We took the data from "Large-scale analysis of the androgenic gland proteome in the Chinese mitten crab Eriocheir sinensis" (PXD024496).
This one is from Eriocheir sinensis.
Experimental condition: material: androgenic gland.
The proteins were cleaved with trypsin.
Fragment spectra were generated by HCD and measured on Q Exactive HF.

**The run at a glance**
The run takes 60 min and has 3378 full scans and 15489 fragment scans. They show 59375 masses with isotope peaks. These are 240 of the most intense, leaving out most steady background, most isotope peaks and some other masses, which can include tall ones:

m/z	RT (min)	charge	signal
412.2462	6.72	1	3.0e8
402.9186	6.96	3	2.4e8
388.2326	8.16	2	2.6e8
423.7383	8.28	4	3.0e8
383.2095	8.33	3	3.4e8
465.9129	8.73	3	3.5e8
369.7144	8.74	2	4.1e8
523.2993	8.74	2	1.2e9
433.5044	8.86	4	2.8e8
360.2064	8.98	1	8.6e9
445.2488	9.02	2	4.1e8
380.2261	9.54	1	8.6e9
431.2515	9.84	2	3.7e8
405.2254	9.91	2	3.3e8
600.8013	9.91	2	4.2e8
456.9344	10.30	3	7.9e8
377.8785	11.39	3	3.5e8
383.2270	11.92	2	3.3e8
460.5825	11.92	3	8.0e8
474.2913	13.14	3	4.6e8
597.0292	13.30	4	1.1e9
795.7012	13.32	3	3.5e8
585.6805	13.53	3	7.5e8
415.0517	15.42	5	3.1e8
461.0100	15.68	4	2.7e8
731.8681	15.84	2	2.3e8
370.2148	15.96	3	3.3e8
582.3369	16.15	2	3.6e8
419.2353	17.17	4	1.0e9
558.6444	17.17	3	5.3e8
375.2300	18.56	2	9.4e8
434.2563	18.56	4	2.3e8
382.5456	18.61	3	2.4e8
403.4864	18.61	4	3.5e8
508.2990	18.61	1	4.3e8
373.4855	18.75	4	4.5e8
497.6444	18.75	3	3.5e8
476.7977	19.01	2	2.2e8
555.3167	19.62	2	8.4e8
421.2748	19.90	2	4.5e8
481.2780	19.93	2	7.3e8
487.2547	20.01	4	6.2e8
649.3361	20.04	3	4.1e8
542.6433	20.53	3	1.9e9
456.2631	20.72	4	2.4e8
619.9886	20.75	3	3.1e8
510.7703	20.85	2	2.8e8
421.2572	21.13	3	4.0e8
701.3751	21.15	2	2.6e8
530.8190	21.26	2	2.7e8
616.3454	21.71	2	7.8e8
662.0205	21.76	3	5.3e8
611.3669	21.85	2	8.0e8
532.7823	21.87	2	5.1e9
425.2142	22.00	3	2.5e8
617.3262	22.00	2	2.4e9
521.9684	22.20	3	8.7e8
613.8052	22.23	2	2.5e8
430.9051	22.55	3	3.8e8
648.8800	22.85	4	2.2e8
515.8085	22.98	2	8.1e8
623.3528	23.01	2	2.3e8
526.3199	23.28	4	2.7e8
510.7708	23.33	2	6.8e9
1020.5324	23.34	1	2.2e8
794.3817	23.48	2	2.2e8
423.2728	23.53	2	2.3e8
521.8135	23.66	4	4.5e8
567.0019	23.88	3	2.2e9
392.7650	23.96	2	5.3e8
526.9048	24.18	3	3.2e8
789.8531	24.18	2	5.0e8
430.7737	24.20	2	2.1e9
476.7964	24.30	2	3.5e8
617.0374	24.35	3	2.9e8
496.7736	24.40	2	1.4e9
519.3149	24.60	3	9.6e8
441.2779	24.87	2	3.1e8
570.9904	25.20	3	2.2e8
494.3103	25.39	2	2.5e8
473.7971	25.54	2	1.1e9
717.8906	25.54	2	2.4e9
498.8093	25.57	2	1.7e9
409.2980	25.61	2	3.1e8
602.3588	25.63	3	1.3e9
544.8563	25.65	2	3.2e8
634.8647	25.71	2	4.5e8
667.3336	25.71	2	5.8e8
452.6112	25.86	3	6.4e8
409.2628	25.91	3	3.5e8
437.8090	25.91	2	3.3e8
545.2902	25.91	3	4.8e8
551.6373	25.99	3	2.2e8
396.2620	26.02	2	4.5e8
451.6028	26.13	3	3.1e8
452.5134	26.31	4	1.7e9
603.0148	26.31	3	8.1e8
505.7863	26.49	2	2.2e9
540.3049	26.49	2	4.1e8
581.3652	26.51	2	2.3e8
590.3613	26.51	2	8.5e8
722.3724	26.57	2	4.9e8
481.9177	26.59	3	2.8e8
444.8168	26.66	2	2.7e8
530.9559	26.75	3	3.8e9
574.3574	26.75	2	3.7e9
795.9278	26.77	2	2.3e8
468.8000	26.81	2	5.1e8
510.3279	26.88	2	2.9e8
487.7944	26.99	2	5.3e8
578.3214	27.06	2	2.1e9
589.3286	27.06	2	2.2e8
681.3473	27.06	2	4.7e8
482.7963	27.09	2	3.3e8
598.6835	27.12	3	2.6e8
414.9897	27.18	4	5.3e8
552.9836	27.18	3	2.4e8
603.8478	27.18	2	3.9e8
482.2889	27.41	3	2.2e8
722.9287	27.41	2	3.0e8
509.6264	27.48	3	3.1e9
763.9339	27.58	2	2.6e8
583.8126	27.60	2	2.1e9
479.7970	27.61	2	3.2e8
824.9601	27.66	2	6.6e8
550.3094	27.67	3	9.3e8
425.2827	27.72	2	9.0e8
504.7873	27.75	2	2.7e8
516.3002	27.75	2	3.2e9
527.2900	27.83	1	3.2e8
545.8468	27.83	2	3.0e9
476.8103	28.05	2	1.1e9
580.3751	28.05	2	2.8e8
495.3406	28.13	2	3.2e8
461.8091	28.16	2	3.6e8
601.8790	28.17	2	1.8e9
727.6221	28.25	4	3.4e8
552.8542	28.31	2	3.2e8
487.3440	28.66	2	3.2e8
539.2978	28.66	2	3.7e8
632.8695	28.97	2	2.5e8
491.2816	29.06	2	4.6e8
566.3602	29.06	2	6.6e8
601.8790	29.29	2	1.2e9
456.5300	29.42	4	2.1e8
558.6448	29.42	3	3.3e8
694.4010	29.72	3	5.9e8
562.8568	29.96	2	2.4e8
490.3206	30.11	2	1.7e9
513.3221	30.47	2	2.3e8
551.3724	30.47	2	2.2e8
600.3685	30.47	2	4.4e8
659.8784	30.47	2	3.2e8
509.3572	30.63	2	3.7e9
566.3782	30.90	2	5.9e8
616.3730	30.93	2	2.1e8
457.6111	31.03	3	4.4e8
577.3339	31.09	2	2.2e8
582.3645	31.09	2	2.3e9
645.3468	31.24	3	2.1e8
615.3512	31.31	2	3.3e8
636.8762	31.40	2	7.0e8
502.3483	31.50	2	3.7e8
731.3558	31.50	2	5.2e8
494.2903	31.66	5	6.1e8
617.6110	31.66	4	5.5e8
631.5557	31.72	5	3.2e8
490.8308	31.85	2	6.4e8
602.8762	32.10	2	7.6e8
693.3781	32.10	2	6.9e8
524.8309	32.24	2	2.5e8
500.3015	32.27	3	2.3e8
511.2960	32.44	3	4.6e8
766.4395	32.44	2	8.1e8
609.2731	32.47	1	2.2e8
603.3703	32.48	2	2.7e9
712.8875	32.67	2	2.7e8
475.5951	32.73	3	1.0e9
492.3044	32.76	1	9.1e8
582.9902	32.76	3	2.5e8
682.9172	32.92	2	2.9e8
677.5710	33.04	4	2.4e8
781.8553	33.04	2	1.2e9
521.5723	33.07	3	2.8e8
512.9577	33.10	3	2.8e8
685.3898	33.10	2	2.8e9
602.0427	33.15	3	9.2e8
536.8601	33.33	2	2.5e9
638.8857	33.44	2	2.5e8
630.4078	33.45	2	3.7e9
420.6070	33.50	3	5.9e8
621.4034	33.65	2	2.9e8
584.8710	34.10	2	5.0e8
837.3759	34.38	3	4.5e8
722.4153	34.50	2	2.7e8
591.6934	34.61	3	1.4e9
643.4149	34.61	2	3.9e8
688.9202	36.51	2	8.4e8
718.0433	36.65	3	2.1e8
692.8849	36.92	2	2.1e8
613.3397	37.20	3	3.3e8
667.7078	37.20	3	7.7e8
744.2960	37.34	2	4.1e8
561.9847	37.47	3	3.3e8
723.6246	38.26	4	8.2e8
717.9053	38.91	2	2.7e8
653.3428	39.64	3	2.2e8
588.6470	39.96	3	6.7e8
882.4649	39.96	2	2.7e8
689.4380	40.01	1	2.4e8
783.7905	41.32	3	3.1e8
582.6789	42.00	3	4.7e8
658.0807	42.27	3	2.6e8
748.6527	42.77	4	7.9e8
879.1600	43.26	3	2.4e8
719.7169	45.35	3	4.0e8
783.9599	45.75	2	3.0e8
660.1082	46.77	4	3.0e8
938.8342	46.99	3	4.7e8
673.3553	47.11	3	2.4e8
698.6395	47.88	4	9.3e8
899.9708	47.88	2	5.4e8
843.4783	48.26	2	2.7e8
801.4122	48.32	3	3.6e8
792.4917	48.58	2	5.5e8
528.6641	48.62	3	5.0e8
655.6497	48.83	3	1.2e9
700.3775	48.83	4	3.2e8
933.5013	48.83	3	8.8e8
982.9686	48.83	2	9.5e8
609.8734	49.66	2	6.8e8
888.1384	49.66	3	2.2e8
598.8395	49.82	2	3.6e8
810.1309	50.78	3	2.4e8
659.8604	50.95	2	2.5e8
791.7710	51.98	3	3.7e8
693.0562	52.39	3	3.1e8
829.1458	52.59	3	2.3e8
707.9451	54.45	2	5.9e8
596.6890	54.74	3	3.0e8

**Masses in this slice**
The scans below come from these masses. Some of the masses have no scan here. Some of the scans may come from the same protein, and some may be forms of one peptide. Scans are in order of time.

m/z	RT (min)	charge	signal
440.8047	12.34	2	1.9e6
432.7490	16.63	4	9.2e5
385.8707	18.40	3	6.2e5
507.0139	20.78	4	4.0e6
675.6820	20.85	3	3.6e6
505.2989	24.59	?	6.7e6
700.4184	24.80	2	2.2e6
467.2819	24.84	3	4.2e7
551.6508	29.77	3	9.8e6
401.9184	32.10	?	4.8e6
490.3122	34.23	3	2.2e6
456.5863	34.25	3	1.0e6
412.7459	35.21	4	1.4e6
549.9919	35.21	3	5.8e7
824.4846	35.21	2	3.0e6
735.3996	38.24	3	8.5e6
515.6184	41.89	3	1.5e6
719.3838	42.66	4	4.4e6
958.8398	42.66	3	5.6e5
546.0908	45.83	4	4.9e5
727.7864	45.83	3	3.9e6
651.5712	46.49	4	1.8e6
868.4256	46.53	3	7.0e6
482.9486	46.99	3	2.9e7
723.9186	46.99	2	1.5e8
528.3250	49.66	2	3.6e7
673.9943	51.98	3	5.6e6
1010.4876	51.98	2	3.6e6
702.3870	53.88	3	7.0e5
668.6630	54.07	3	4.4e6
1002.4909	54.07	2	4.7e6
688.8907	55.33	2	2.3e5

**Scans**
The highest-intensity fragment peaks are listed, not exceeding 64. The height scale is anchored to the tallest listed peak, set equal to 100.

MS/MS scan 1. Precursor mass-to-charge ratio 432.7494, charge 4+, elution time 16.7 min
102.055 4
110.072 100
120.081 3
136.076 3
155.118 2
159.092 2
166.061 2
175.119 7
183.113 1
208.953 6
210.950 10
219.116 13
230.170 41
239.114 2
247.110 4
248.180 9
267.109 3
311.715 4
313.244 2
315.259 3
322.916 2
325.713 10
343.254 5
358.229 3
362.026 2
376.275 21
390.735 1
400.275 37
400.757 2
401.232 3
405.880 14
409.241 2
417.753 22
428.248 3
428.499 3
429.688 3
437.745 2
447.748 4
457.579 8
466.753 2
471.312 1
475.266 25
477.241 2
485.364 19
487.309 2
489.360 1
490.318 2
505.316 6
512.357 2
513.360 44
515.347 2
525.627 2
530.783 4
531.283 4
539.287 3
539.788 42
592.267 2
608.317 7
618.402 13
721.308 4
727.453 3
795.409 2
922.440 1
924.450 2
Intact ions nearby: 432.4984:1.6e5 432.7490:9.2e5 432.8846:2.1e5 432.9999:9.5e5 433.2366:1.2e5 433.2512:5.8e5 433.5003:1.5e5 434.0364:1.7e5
Call: (+229.16)-LGIHEDSTNRK(+229.16) - 0.99
Explained peaks: 376.275 [y1], 417.753 [y5++], 475.266 [y6++], 539.788 [y7++], 608.317 [y8++], 405.880 [y8+++], 343.254 [b1], 400.275 [b2], 513.360 [b3], 325.713 [b4++], 447.748 [b6++], 515.347 [y2-NH3], 409.241 [y5-NH3++], 466.753 [y6-NH3++], 530.783 [y7-H2O++], 315.259 [a1], 485.364 [a3], 428.248 [precursor-H2O++++], 239.114 [internal HE-CO], 267.109 [internal HE], 102.055 [imm E], 110.072 [imm H], 230.170 [cleaved tag], 428.499 [precursor-H2O++++ M+1], 531.283 [y7-H2O++ M+1]

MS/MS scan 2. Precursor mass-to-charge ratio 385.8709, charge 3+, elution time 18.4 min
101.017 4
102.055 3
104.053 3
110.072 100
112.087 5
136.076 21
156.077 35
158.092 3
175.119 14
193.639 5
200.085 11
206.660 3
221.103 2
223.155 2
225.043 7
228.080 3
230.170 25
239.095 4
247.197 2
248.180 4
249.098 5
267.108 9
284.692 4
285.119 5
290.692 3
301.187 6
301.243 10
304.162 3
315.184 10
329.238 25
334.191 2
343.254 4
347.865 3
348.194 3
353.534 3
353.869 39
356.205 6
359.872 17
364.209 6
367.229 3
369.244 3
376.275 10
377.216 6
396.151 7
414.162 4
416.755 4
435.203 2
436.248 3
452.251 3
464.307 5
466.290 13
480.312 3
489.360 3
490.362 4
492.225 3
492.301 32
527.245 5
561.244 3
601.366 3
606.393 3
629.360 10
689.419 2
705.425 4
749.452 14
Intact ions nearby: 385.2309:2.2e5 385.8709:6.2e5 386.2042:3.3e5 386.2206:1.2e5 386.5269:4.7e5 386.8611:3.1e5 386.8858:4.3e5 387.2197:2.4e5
Call: (+229.16)-VYHIEEH - 0.99
Explained peaks: 156.077 [y1], 285.119 [y2], 414.162 [y3], 527.245 [y4], 329.238 [b1], 492.301 [b2], 629.360 [b3], 315.184 [b3++], 436.248 [b5++], 267.108 [y2-H2O], 396.151 [y3-H2O], 301.243 [a1], 464.307 [a2], 601.366 [a3], 102.055 [imm E], 110.072 [imm H], 136.076 [imm Y], 230.170 [cleaved tag]

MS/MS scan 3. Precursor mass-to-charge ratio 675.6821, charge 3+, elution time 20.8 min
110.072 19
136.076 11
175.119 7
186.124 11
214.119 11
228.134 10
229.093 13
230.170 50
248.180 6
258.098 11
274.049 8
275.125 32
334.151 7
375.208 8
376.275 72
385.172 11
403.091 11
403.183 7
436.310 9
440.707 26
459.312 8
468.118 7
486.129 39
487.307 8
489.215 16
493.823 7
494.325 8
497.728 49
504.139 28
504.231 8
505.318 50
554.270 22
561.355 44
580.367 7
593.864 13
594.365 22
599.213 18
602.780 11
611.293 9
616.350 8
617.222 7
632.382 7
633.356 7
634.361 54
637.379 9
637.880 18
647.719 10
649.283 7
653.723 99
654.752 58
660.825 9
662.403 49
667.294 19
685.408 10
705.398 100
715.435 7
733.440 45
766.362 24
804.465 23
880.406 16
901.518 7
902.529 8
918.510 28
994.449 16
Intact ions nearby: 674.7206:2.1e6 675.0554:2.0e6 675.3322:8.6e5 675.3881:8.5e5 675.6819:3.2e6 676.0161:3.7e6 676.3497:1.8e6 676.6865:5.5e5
Call: HHQTYVNNLNVAEEK(+229.16) - 0.99
Explained peaks: 376.275 [y1], 505.318 [y2], 634.361 [y3], 705.398 [y4], 804.465 [y5], 918.510 [y6], 275.125 [b2], 403.183 [b3], 504.231 [b4], 667.294 [b5], 334.151 [b5++], 766.362 [b6], 880.406 [b7], 440.707 [b7++], 994.449 [b8], 497.728 [b8++], 554.270 [b9++], 611.293 [b10++], 660.825 [b11++], 487.307 [y2-H2O], 616.350 [y3-H2O], 385.172 [b3-H2O], 649.283 [b5-H2O], 489.215 [b8-NH3++], 602.780 [b10-NH3++], 186.124 [internal VN-CO], 214.119 [internal VN], 228.134 [internal NL], 229.093 [internal NN], 110.072 [imm H], 136.076 [imm Y], 230.170 [cleaved tag]

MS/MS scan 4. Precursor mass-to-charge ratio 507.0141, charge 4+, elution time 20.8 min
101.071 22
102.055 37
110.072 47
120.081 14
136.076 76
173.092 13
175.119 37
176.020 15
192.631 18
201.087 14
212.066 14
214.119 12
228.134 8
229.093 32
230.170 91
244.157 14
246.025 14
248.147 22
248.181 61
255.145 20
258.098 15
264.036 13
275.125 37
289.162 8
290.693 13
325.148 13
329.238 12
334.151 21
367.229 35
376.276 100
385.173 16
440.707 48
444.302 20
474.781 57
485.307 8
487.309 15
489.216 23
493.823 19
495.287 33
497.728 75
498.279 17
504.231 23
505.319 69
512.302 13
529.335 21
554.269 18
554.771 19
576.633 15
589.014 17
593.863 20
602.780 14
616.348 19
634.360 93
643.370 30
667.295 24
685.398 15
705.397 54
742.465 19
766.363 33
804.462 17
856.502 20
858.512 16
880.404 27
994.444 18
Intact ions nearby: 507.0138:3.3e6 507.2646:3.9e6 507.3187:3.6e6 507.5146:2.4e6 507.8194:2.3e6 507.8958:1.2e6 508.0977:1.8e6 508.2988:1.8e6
The same neutral mass as scan 3, at another charge and at about the same time. Shared peaks include that scan's b8, b8++, b9++, y1, y2, y3, y4 and y5.
Call: HHQTYVNNLNVAEEK(+229.16) - 0.99
Explained peaks: 376.276 [y1], 505.319 [y2], 634.360 [y3], 705.397 [y4], 804.462 [y5], 275.125 [b2], 504.231 [b4], 667.295 [b5], 334.151 [b5++], 766.363 [b6], 880.404 [b7], 440.707 [b7++], 994.444 [b8], 497.728 [b8++], 554.269 [b9++], 487.309 [y2-H2O], 244.157 [y2-H2O++], 616.348 [y3-H2O], 385.173 [b3-H2O], 325.148 [b5-H2O++], 489.216 [b8-NH3++], 602.780 [b10-NH3++], 173.092 [internal AE-CO], 201.087 [internal AE], 214.119 [internal VN], 228.134 [internal NL], 229.093 [internal NN], 101.071 [imm Q], 102.055 [imm E], 110.072 [imm H], 136.076 [imm Y], 230.170 [cleaved tag], 554.771 [b9++ M+1]

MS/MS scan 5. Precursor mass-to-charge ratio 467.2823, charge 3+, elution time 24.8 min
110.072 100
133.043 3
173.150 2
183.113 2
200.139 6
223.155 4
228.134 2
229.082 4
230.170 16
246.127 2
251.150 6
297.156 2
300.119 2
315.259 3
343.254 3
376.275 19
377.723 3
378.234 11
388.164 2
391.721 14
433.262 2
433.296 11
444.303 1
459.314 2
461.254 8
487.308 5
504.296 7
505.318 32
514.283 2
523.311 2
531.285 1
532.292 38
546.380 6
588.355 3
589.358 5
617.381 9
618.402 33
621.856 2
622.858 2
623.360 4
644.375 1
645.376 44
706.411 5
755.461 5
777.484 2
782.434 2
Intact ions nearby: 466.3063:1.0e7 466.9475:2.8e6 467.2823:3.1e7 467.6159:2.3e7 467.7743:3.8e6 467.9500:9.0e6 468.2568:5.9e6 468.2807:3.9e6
Call: (+229.16)-SGSALHLEK(+229.16) - 0.99
Explained peaks: 376.275 [y1], 505.318 [y2], 618.402 [y3], 755.461 [y4], 378.234 [y4++], 461.254 [b3], 532.292 [b4], 645.376 [b5], 782.434 [b6], 391.721 [b6++], 487.308 [y2-H2O], 514.283 [b4-H2O], 433.262 [a3], 504.296 [a4], 617.381 [a5], 223.155 [internal LH-CO], 251.150 [internal LH], 110.072 [imm H], 230.170 [cleaved tag]

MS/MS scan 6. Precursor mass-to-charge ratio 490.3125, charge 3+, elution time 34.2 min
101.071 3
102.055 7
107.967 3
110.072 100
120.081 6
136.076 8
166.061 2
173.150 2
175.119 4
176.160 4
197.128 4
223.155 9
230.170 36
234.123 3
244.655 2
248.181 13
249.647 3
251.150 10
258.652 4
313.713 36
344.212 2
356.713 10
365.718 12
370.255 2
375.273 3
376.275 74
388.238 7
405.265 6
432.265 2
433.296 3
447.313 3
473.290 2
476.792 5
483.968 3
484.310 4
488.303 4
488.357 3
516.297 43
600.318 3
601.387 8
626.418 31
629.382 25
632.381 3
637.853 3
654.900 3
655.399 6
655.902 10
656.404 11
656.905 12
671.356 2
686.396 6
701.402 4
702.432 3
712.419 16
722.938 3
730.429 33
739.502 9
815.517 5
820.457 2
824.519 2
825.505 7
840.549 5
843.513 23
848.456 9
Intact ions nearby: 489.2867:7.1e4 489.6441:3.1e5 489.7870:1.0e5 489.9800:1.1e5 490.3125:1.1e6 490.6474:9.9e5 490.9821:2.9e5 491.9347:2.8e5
Call: (+229.16)-GTQITLHLK(+229.16) - 0.90
Explained peaks: 376.275 [y1], 626.418 [y3], 313.713 [y3++], 739.502 [y4], 370.255 [y4++], 840.549 [y5], 388.238 [b2], 516.297 [b3], 629.382 [b4], 730.429 [b5], 843.513 [b6], 712.419 [b5-H2O], 825.505 [b6-H2O], 488.303 [a3], 601.387 [a4], 702.432 [a5], 815.517 [a6], 484.310 [precursor-H2O+++], 223.155 [internal LH-CO], 251.150 [internal LH], 101.071 [imm Q], 110.072 [imm H], 230.170 [cleaved tag]

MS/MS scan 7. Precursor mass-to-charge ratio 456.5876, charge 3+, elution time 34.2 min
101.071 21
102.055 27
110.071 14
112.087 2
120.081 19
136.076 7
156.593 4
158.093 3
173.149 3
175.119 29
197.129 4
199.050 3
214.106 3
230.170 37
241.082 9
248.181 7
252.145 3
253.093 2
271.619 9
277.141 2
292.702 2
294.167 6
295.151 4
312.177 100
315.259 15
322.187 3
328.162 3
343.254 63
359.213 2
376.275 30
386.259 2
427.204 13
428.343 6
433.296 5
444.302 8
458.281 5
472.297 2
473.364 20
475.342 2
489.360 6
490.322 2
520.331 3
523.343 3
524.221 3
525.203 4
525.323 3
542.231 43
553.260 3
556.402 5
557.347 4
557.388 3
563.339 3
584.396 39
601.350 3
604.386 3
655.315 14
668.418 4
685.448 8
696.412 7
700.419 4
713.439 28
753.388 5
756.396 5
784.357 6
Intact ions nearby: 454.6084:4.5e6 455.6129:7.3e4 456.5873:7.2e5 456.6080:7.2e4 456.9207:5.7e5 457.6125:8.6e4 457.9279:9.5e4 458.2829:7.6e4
Call: (+229.16)-LLQELN(+0.98)DHR - 0.99
Explained peaks: 175.119 [y1], 312.177 [y2], 156.593 [y2++], 427.204 [y3], 214.106 [y3++], 542.231 [y4], 271.619 [y4++], 655.315 [y5], 328.162 [y5++], 784.357 [y6], 343.254 [b1], 584.396 [b3], 713.439 [b4], 158.093 [y1-NH3], 294.167 [y2-H2O], 295.151 [y2-NH3], 524.221 [y4-H2O], 525.203 [y4-NH3], 696.412 [b4-NH3], 315.259 [a1], 428.343 [a2], 556.402 [a3], 685.448 [a4], 253.093 [internal DH], 101.071 [imm Q], 102.055 [imm E], 110.071 [imm H], 112.087 [imm R-NH3], 230.170 [cleaved tag]

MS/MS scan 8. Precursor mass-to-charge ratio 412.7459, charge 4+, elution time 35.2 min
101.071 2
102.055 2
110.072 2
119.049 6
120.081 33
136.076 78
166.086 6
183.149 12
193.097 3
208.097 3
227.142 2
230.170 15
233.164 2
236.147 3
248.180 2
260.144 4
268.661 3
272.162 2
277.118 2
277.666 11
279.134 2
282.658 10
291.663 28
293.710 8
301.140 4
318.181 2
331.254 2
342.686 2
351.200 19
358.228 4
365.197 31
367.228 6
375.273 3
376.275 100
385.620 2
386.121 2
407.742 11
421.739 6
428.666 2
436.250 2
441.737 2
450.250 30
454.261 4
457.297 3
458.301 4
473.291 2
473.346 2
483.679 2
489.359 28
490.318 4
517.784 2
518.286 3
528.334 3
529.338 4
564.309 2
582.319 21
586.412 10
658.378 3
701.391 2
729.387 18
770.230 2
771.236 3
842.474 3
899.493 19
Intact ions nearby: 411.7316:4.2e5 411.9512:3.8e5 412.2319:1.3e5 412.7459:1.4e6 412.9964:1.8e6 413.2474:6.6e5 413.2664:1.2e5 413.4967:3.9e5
Call: (+229.16)-HSQFIGYPIK(+229.16) - 0.99
Explained peaks: 376.275 [y1], 489.359 [y2], 586.412 [y3], 293.710 [y3++], 367.228 [b1], 454.261 [b2], 582.319 [b3], 291.663 [b3++], 729.387 [b4], 365.197 [b4++], 842.474 [b5], 421.739 [b5++], 899.493 [b6], 450.250 [b6++], 436.250 [b2-H2O], 564.309 [b3-H2O], 282.658 [b3-H2O++], 441.737 [b6-NH3++], 701.391 [a4], 318.181 [internal FIG], 101.071 [imm Q], 110.072 [imm H], 120.081 [imm F], 136.076 [imm Y], 230.170 [cleaved tag]

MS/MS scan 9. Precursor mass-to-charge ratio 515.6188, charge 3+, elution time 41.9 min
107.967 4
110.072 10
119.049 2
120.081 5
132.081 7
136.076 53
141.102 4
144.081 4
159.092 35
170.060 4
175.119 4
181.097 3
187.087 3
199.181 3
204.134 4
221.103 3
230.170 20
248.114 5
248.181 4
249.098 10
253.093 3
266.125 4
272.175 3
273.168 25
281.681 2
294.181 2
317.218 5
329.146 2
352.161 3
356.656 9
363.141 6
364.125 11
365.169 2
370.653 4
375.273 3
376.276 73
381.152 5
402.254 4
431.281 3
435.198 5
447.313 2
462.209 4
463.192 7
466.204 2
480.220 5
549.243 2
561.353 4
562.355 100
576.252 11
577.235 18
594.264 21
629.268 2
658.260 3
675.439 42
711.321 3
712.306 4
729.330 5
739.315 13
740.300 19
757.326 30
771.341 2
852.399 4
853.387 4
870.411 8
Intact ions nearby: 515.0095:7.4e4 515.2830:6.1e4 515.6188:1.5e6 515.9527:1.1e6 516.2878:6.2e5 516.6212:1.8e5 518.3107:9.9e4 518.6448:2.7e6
Call: QHDVNYLLWK(+229.16) - 0.99
Explained peaks: 376.276 [y1], 562.355 [y2], 281.681 [y2++], 675.439 [y3], 266.125 [b2], 381.152 [b3], 480.220 [b4], 594.264 [b5], 757.326 [b6], 870.411 [b7], 273.168 [y2-NH3++], 248.114 [b2-H2O], 249.098 [b2-NH3], 363.141 [b3-H2O], 364.125 [b3-NH3], 462.209 [b4-H2O], 463.192 [b4-NH3], 576.252 [b5-H2O], 577.235 [b5-NH3], 739.315 [b6-H2O], 740.300 [b6-NH3], 370.653 [b6-NH3++], 852.399 [b7-H2O], 853.387 [b7-NH3], 729.330 [a6], 253.093 [internal HD], 329.146 [internal DVN], 352.161 [internal HDV], 466.204 [internal HDVN], 110.072 [imm H], 136.076 [imm Y], 159.092 [imm W], 230.170 [cleaved tag]

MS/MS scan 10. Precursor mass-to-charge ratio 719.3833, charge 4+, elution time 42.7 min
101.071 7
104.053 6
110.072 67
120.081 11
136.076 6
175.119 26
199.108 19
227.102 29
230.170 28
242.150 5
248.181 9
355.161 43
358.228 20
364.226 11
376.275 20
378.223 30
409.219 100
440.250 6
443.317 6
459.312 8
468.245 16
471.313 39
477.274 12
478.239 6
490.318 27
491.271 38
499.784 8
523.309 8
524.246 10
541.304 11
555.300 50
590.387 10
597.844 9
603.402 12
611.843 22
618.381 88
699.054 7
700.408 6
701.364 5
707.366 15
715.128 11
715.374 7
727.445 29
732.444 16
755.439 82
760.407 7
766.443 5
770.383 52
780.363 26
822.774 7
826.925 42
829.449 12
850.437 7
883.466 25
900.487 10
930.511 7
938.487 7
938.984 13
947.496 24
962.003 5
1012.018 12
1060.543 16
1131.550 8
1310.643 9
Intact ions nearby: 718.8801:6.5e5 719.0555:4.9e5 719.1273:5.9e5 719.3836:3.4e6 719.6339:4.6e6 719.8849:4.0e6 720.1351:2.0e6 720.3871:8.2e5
Call: (+229.16)-QLFHPEQLITGK(+229.16)EDAANN(+0.98)YAR - 0.98
Explained peaks: 175.119 [y1], 409.219 [y3], 524.246 [y4], 780.363 [y7], 770.383 [y12++], 826.925 [y13++], 883.466 [y14++], 947.496 [y15++], 1012.018 [y16++], 1060.543 [y17++], 707.366 [y17+++], 358.228 [b1], 471.313 [b2], 618.381 [b3], 755.439 [b4], 378.223 [b4++], 491.271 [b6++], 555.300 [b7++], 611.843 [b8++], 699.054 [b14+++], 822.774 [b18+++], 938.487 [y15-H2O++], 938.984 [y15-NH3++], 443.317 [a2], 590.387 [a3], 727.445 [a4], 715.128 [precursor-NH3++++], 199.108 [internal PE-CO], 227.102 [internal PE], 242.150 [internal QL], 355.161 [internal PEQ], 468.245 [internal PEQL], 101.071 [imm Q], 110.072 [imm H], 120.081 [imm F], 136.076 [imm Y], 230.170 [cleaved tag], 715.374 [precursor-NH3++++ M+1]

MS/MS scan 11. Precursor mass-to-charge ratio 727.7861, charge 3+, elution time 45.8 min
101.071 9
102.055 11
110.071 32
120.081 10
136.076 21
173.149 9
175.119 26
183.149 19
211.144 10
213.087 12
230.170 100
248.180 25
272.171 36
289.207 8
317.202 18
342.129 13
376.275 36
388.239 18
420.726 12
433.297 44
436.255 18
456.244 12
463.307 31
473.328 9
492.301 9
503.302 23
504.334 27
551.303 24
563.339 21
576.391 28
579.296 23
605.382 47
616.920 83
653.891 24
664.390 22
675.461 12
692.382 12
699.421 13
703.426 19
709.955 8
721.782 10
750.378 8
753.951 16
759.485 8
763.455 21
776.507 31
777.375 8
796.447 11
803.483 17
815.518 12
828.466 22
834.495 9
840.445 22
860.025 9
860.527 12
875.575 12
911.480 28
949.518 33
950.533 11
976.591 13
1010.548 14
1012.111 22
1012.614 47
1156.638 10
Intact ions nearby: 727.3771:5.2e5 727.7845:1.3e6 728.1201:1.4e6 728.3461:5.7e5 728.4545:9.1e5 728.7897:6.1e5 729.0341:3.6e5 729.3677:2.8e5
Call: (+229.16)-SAYLVADK(+229.16)VTVISK(+229.16) - 0.99
Explained peaks: 376.275 [y1], 463.307 [y2], 576.391 [y3], 675.461 [y4], 776.507 [y5], 875.575 [y6], 616.920 [y7++], 709.955 [y9++], 759.485 [y10++], 317.202 [b1], 388.239 [b2], 551.303 [b3], 664.390 [b4], 763.455 [b5], 834.495 [b6], 949.518 [b7], 653.891 [b8++], 703.426 [b9++], 753.951 [b10++], 803.483 [b11++], 860.025 [b12++], 289.207 [a1], 721.782 [precursor-H2O+++], 136.076 [imm Y], 230.170 [cleaved tag], 860.527 [b12++ M+1]

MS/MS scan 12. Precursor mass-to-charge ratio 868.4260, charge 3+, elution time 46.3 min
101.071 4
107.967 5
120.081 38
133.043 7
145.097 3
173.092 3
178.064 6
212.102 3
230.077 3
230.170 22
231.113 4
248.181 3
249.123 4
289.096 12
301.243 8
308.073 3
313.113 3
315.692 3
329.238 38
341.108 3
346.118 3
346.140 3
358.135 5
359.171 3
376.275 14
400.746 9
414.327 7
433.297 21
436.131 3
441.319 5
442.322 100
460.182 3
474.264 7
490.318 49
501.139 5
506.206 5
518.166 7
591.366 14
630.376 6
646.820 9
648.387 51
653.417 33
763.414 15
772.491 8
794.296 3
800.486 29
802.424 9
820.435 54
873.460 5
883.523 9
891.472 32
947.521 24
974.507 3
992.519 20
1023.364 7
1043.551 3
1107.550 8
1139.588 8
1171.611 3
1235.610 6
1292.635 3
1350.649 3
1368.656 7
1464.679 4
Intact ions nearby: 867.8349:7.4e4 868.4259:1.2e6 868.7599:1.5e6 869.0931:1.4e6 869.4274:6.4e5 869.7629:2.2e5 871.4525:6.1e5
Call: (+229.16)-VIPNFM(+15.99)C(+57.02)QGGDFTAGN(+0.98)GTGGK(+229.16) - 0.99
Explained peaks: 376.275 [y1], 433.297 [y2], 490.318 [y3], 591.366 [y4], 648.387 [y5], 763.414 [y6], 820.435 [y7], 891.472 [y8], 992.519 [y9], 1139.588 [y10], 1368.656 [y13], 329.238 [b1], 442.322 [b2], 653.417 [b4], 800.486 [b5], 947.521 [b6], 1107.550 [b7], 1235.610 [b8], 1292.635 [b9], 1464.679 [b11], 630.376 [y5-H2O], 315.692 [y5-H2O++], 802.424 [y7-H2O], 873.460 [y8-H2O], 974.507 [y9-H2O], 1350.649 [y13-H2O], 883.523 [b6-CH4SO], 1043.551 [b7-CH4SO], 1171.611 [b8-CH4SO], 301.243 [a1], 414.327 [a2], 772.491 [a5], 145.097 [internal TA-CO], 173.092 [internal TA], 212.102 [internal PN], 230.077 [internal GGD], 231.113 [internal FT-H2O], 249.123 [internal FT], 289.096 [internal C(+57.02)Q], 308.073 [internal M(+15.99)C(+57.02)], 346.118 [internal C(+57.02)QG], 358.135 [internal QGGD], 359.171 [internal PNF], 436.131 [internal M(+15.99)C(+57.02)Q], 506.206 [internal PNFM(+15.99)], 794.296 [internal PNFM(+15.99)C(+57.02)Q], 101.071 [imm Q], 120.081 [imm F], 133.043 [imm C(cam)], 230.170 [cleaved tag]

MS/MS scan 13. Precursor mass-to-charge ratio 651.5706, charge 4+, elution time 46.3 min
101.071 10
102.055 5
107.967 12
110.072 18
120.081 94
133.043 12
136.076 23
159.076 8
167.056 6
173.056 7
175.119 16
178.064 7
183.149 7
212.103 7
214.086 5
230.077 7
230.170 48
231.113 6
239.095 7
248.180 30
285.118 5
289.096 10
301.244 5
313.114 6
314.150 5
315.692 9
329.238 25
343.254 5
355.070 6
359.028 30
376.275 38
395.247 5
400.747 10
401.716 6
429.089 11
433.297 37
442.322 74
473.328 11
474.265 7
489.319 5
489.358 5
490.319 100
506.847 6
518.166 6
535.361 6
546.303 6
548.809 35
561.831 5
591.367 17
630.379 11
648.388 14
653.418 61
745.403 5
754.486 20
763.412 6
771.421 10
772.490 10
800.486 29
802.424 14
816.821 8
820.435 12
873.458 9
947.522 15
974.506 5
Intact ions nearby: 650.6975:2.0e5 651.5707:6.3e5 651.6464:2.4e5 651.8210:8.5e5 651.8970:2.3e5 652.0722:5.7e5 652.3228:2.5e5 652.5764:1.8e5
The same neutral mass as scan 12, at another charge and at about the same time. Recurring here: scan 12's b6, y1, y2, y3, y4, y5, y6 and y7.
Call: (+229.16)-VIPNFM(+15.99)C(+57.02)QGGDFTAGN(+0.98)GTGGK(+229.16) - 0.98
Explained peaks: 376.275 [y1], 433.297 [y2], 490.319 [y3], 591.367 [y4], 648.388 [y5], 763.412 [y6], 820.435 [y7], 329.238 [b1], 442.322 [b2], 653.418 [b4], 800.486 [b5], 947.522 [b6], 630.379 [y5-H2O], 315.692 [y5-H2O++], 745.403 [y6-H2O], 802.424 [y7-H2O], 401.716 [y7-H2O++], 873.458 [y8-H2O], 974.506 [y9-H2O], 301.244 [a1], 772.490 [a5], 159.076 [internal GT], 173.056 [internal GD], 212.103 [internal PN], 230.077 [internal GGD], 289.096 [internal C(+57.02)Q], 101.071 [imm Q], 120.081 [imm F], 133.043 [imm C(cam)], 230.170 [cleaved tag]

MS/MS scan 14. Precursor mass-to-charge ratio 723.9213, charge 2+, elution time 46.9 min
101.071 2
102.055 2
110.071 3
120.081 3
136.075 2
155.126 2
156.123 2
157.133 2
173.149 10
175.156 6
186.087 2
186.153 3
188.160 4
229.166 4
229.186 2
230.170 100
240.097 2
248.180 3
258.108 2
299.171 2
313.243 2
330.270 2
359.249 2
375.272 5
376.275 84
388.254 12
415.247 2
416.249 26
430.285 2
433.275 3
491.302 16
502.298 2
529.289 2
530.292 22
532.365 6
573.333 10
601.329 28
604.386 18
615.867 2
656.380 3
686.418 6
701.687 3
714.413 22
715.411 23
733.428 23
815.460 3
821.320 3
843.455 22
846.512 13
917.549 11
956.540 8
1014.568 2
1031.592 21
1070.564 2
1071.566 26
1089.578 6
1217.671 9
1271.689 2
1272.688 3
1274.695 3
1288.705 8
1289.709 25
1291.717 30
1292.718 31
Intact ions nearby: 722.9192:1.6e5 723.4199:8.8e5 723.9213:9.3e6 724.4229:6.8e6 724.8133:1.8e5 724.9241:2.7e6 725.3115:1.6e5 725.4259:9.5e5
Call: (+229.16)-WNAIELDK(+229.16) - 0.99
Explained peaks: 376.275 [y1], 491.302 [y2], 604.386 [y3], 733.428 [y4], 846.512 [y5], 917.549 [y6], 1031.592 [y7], 416.249 [b1], 530.292 [b2], 601.329 [b3], 714.413 [b4], 843.455 [b5], 956.540 [b6], 1071.566 [b7], 359.249 [y1-NH3], 415.247 [y5-NH3++], 1014.568 [y7-NH3], 388.254 [a1], 502.298 [a2], 573.333 [a3], 686.418 [a4], 815.460 [a5], 715.411 [precursor-NH3++], 186.087 [internal NA], 299.171 [internal NAI], 102.055 [imm E], 230.170 [cleaved tag]

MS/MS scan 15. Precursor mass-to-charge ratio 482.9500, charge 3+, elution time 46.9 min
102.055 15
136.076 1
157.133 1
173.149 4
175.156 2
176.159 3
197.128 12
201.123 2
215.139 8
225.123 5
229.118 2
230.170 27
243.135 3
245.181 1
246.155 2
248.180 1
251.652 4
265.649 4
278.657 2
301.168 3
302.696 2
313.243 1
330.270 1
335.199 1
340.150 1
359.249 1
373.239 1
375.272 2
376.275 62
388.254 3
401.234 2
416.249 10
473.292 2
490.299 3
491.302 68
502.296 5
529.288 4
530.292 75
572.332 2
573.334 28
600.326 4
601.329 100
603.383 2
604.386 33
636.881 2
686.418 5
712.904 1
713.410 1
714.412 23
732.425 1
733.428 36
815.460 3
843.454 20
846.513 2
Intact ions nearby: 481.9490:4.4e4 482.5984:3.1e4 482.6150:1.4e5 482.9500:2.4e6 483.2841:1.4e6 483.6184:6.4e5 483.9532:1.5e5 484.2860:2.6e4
Same neutral mass as scan 14, at another charge and at about the same time. Shared peaks include scan 14's b3, b4, b5, y1, y2, y3, y4 and y5.
Call: (+229.16)-WNAIELDK(+229.16) - 0.99
Explained peaks: 376.275 [y1], 491.302 [y2], 246.155 [y2++], 604.386 [y3], 302.696 [y3++], 733.428 [y4], 846.513 [y5], 416.249 [b1], 530.292 [b2], 601.329 [b3], 714.412 [b4], 843.454 [b5], 359.249 [y1-NH3], 473.292 [y2-H2O], 388.254 [a1], 502.296 [a2], 573.334 [a3], 686.418 [a4], 815.460 [a5], 201.123 [internal LD-CO], 215.139 [internal IE-CO], 225.123 [internal IE-H2O], 229.118 [internal LD], 243.135 [internal IE], 102.055 [imm E], 230.170 [cleaved tag]

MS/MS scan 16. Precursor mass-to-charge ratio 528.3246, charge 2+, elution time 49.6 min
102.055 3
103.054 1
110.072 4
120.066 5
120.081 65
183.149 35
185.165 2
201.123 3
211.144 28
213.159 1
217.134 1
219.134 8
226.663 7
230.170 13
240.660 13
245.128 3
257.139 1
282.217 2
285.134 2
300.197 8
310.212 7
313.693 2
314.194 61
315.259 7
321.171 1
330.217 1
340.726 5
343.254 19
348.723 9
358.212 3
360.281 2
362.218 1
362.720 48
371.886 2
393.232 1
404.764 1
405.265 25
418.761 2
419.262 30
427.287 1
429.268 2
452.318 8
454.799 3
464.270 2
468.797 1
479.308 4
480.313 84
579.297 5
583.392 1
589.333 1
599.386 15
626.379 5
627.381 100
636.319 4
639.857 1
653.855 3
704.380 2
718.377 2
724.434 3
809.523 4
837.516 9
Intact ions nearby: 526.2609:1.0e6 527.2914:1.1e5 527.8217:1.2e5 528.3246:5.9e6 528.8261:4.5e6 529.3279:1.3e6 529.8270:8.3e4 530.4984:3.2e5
Call: (+229.16)-IHFPLVT - 0.98
Explained peaks: 120.066 [y1], 219.134 [y2], 429.268 [y4], 343.254 [b1], 480.313 [b2], 627.381 [b3], 724.434 [b4], 362.720 [b4++], 837.516 [b5], 419.262 [b5++], 468.797 [b6++], 102.055 [y1-H2O], 201.123 [y2-H2O], 315.259 [a1], 452.318 [a2], 599.386 [a3], 809.523 [a5], 183.149 [internal PL-CO], 185.165 [internal LV-CO], 211.144 [internal PL], 213.159 [internal LV], 217.134 [internal FP-CO], 245.128 [internal FP], 257.139 [internal HF-CO], 285.134 [internal HF], 310.212 [internal PLV], 358.212 [internal FPL], 110.072 [imm H], 120.081 [imm F], 230.170 [cleaved tag]

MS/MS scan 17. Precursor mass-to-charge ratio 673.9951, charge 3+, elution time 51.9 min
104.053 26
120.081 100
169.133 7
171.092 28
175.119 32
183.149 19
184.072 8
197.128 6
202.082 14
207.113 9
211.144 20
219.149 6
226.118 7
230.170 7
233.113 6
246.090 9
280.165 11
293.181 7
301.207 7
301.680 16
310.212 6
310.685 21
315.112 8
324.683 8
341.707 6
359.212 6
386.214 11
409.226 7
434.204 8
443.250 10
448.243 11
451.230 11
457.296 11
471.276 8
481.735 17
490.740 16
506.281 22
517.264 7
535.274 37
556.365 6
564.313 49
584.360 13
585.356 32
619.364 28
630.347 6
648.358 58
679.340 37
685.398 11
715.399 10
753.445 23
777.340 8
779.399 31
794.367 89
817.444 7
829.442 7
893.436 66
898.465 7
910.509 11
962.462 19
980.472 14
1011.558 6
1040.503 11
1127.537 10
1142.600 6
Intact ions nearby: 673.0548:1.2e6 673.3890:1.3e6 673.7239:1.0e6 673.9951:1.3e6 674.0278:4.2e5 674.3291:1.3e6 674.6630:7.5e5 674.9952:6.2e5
Call: (+229.16)-AM(+15.99)SIMNSFVN(+0.98)DIFER - 0.99
Explained peaks: 175.119 [y1], 451.230 [y3], 226.118 [y3++], 564.313 [y4], 679.340 [y5], 794.367 [y6], 1040.503 [y8], 301.207 [b1], 448.243 [b2], 535.274 [b3], 648.358 [b4], 779.399 [b5], 893.436 [b6], 980.472 [b7], 1127.537 [b8], 434.204 [y3-NH3], 777.340 [y6-NH3], 471.276 [b3-CH4SO], 517.264 [b3-H2O], 584.360 [b4-CH4SO], 630.347 [b4-H2O], 715.399 [b5-CH4SO], 829.442 [b6-CH4SO], 962.462 [b7-H2O], 184.072 [internal NS-H2O], 202.082 [internal NS], 246.090 [internal MN], 104.053 [imm M], 120.081 [imm F], 230.170 [cleaved tag]

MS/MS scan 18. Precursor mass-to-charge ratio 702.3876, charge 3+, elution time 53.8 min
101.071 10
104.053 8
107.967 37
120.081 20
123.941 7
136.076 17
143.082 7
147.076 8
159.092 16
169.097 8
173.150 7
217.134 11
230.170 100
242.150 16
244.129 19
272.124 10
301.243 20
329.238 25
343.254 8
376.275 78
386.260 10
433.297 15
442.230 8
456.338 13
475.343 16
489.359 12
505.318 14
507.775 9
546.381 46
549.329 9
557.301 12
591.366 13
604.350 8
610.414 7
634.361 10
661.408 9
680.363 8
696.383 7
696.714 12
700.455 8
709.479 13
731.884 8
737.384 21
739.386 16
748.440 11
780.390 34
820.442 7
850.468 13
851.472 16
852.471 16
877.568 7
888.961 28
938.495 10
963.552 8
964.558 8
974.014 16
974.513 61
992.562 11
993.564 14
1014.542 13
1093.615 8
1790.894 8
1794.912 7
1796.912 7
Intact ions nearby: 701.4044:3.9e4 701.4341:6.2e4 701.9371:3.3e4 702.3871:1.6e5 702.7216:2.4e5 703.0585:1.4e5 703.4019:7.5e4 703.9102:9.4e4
Call: not identified

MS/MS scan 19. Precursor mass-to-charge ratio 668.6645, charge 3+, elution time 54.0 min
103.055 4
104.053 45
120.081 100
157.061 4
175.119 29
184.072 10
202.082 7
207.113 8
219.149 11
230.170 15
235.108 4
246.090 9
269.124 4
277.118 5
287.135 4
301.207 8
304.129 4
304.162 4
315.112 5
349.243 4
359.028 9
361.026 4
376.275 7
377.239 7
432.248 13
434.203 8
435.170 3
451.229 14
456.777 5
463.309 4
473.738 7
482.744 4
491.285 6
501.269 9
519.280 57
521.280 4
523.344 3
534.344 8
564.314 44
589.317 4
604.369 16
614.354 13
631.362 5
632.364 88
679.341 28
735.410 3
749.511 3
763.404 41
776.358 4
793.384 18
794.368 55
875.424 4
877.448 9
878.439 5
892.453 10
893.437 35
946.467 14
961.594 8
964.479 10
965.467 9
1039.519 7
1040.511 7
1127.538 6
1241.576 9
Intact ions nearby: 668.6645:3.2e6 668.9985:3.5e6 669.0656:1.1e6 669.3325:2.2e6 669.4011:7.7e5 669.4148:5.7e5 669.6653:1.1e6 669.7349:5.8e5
Relative to scan 17, the neutral mass is about 15.99 Da lighter. Recurring here: that scan's b1, y1, y3, y4, y5, y6 and y8. Shifted by that mass: scan 17's b2 to 432.248, b3 to 519.280, b4 to 632.364, b5 to 763.404, b6 to 877.448.
Call: (+229.16)-AMSIMNSFVN(+0.98)DIFER - 0.95
Explained peaks: 175.119 [y1], 304.162 [y2], 451.229 [y3], 564.314 [y4], 679.341 [y5], 794.368 [y6], 893.437 [y7], 1040.511 [y8], 1127.538 [y9], 1241.576 [y10], 301.207 [b1], 432.248 [b2], 519.280 [b3], 632.364 [b4], 763.404 [b5], 877.448 [b6], 964.479 [b7], 287.135 [y2-NH3], 434.203 [y3-NH3], 776.358 [y6-H2O], 875.424 [y7-H2O], 501.269 [b3-H2O], 614.354 [b4-H2O], 946.467 [b7-H2O], 491.285 [a3], 604.369 [a4], 735.410 [a5], 184.072 [internal NS-H2O], 202.082 [internal NS], 207.113 [internal SF-CO], 235.108 [internal SF], 246.090 [internal MN], 277.118 [internal FE], 104.053 [imm M], 120.081 [imm F], 230.170 [cleaved tag]

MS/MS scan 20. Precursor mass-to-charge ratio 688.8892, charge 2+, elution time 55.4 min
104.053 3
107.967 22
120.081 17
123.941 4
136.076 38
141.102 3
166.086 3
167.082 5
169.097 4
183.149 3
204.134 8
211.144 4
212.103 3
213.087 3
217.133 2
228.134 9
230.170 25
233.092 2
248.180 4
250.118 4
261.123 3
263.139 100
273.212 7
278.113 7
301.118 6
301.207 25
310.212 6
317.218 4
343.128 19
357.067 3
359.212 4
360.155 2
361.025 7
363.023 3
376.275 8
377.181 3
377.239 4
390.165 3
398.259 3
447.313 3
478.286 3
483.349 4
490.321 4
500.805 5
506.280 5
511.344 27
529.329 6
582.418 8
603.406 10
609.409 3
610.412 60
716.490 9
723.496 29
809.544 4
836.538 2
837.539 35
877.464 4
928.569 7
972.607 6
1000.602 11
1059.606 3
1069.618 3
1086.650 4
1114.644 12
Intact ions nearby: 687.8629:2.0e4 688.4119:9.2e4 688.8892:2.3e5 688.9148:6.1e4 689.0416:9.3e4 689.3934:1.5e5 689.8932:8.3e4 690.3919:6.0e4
Call: (+229.16)-APLVLNYNPF - 0.99
Explained peaks: 166.086 [y1], 263.139 [y2], 377.181 [y3], 301.207 [b1], 398.259 [b2], 511.344 [b3], 610.412 [b4], 723.496 [b5], 837.539 [b6], 1000.602 [b7], 1114.644 [b8], 360.155 [y3-NH3], 273.212 [a1], 483.349 [a3], 582.418 [a4], 809.544 [a6], 972.607 [a7], 1086.650 [a8], 183.149 [internal PL-CO], 211.144 [internal PL], 212.103 [internal NP], 228.134 [internal LN], 250.118 [internal NY-CO], 278.113 [internal NY], 310.212 [internal PLV], 120.081 [imm F], 136.076 [imm Y], 230.170 [cleaved tag]

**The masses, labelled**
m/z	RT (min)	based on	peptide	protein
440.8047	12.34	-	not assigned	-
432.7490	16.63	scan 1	(+229.16)-LGIHEDSTNRK(+229.16)	Heat shock protein 83 (I6LKT2)
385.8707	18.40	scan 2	(+229.16)-VYHIEEH	Hemocyanin subunit 6 (K4EJG5)
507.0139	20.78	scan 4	HHQTYVNNLNVAEEK(+229.16)	Superoxide dismutase (I6VM78)
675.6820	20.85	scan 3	HHQTYVNNLNVAEEK(+229.16)	Superoxide dismutase (I6VM78)
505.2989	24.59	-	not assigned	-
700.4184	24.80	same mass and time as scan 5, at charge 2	(+229.16)-SGSALHLEK(+229.16)	Hemocyanin subunit 6 (K4EJG5)
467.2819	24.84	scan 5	(+229.16)-SGSALHLEK(+229.16)	Hemocyanin subunit 6 (K4EJG5)
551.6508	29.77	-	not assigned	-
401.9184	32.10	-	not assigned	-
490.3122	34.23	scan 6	(+229.16)-GTQITLHLK(+229.16)	Heat shock protein 83 (I6LKT2)
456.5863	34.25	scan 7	(+229.16)-LLQELN(+0.98)DHR	Hemocyanin subunit 6 (K4EJG5)
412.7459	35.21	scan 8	(+229.16)-HSQFIGYPIK(+229.16)	Heat shock protein 83 (I6LKT2)
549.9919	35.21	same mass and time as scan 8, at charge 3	(+229.16)-HSQFIGYPIK(+229.16)	Heat shock protein 83 (I6LKT2)
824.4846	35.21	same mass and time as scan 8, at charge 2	(+229.16)-HSQFIGYPIK(+229.16)	Heat shock protein 83 (I6LKT2)
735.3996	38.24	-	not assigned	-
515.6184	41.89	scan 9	QHDVNYLLWK(+229.16)	Hemocyanin subunit 6 (K4EJG5)
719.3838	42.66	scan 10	(+229.16)-QLFHPEQLITGK(+229.16)EDAANN(+0.98)YAR	TUBA
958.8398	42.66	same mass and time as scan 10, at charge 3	(+229.16)-QLFHPEQLITGK(+229.16)EDAANN(+0.98)YAR	TUBA
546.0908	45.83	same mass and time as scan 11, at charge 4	(+229.16)-SAYLVADK(+229.16)VTVISK(+229.16)	Heat shock protein 83 (I6LKT2)
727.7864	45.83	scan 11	(+229.16)-SAYLVADK(+229.16)VTVISK(+229.16)	Heat shock protein 83 (I6LKT2)
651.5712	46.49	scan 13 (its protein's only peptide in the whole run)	(+229.16)-VIPNFM(+15.99)C(+57.02)QGGDFTAGN(+0.98)GTGGK(+229.16)	Peptidyl-prolyl cis-trans isomerase (F5ANJ0) (rests on one peptide)
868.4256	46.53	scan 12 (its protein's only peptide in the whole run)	(+229.16)-VIPNFM(+15.99)C(+57.02)QGGDFTAGN(+0.98)GTGGK(+229.16)	Peptidyl-prolyl cis-trans isomerase (F5ANJ0) (rests on one peptide)
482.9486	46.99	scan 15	(+229.16)-WNAIELDK(+229.16)	Hemocyanin subunit 6 (K4EJG5)
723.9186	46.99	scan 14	(+229.16)-WNAIELDK(+229.16)	Hemocyanin subunit 6 (K4EJG5)
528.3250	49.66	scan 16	(+229.16)-IHFPLVT	TUBA
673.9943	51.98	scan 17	(+229.16)-AM(+15.99)SIMNSFVN(+0.98)DIFER	Histone H2B (A0A0N7G737)
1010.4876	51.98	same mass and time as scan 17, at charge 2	(+229.16)-AM(+15.99)SIMNSFVN(+0.98)DIFER	Histone H2B (A0A0N7G737)
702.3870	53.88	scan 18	not assigned	-
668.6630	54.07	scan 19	(+229.16)-AMSIMNSFVN(+0.98)DIFER	Histone H2B (A0A0N7G737)
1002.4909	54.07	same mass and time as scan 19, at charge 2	(+229.16)-AMSIMNSFVN(+0.98)DIFER	Histone H2B (A0A0N7G737)
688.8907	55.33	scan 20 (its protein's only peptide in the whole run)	(+229.16)-APLVLNYNPF	Carnitine O-palmitoyltransferase 2 (A0A385IU68) (rests on one peptide)

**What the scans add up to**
- Scans 1, 6, 8 and 11: 4 peptides of Heat shock protein 83 (I6LKT2, Eriocheir sinensis). These scans cover residues 133-146, 176-184, 203-212 and 434-444 of its 718 residues.
- Scans 2, 5, 7, 9, 14 and 15: 5 peptides of Hemocyanin subunit 6 (K4EJG5, Eriocheir sinensis). These scans cover residues 47-56, 90-98, 535-542, 584-592 and 682-688 of its 688 residues.
- Scans 10 and 16: 2 peptides of Tubulin alpha chain (TUBA, A0A1L1WPD3, Eriocheir sinensis). These scans cover residues 85-105 and 265-271 of its 451 residues.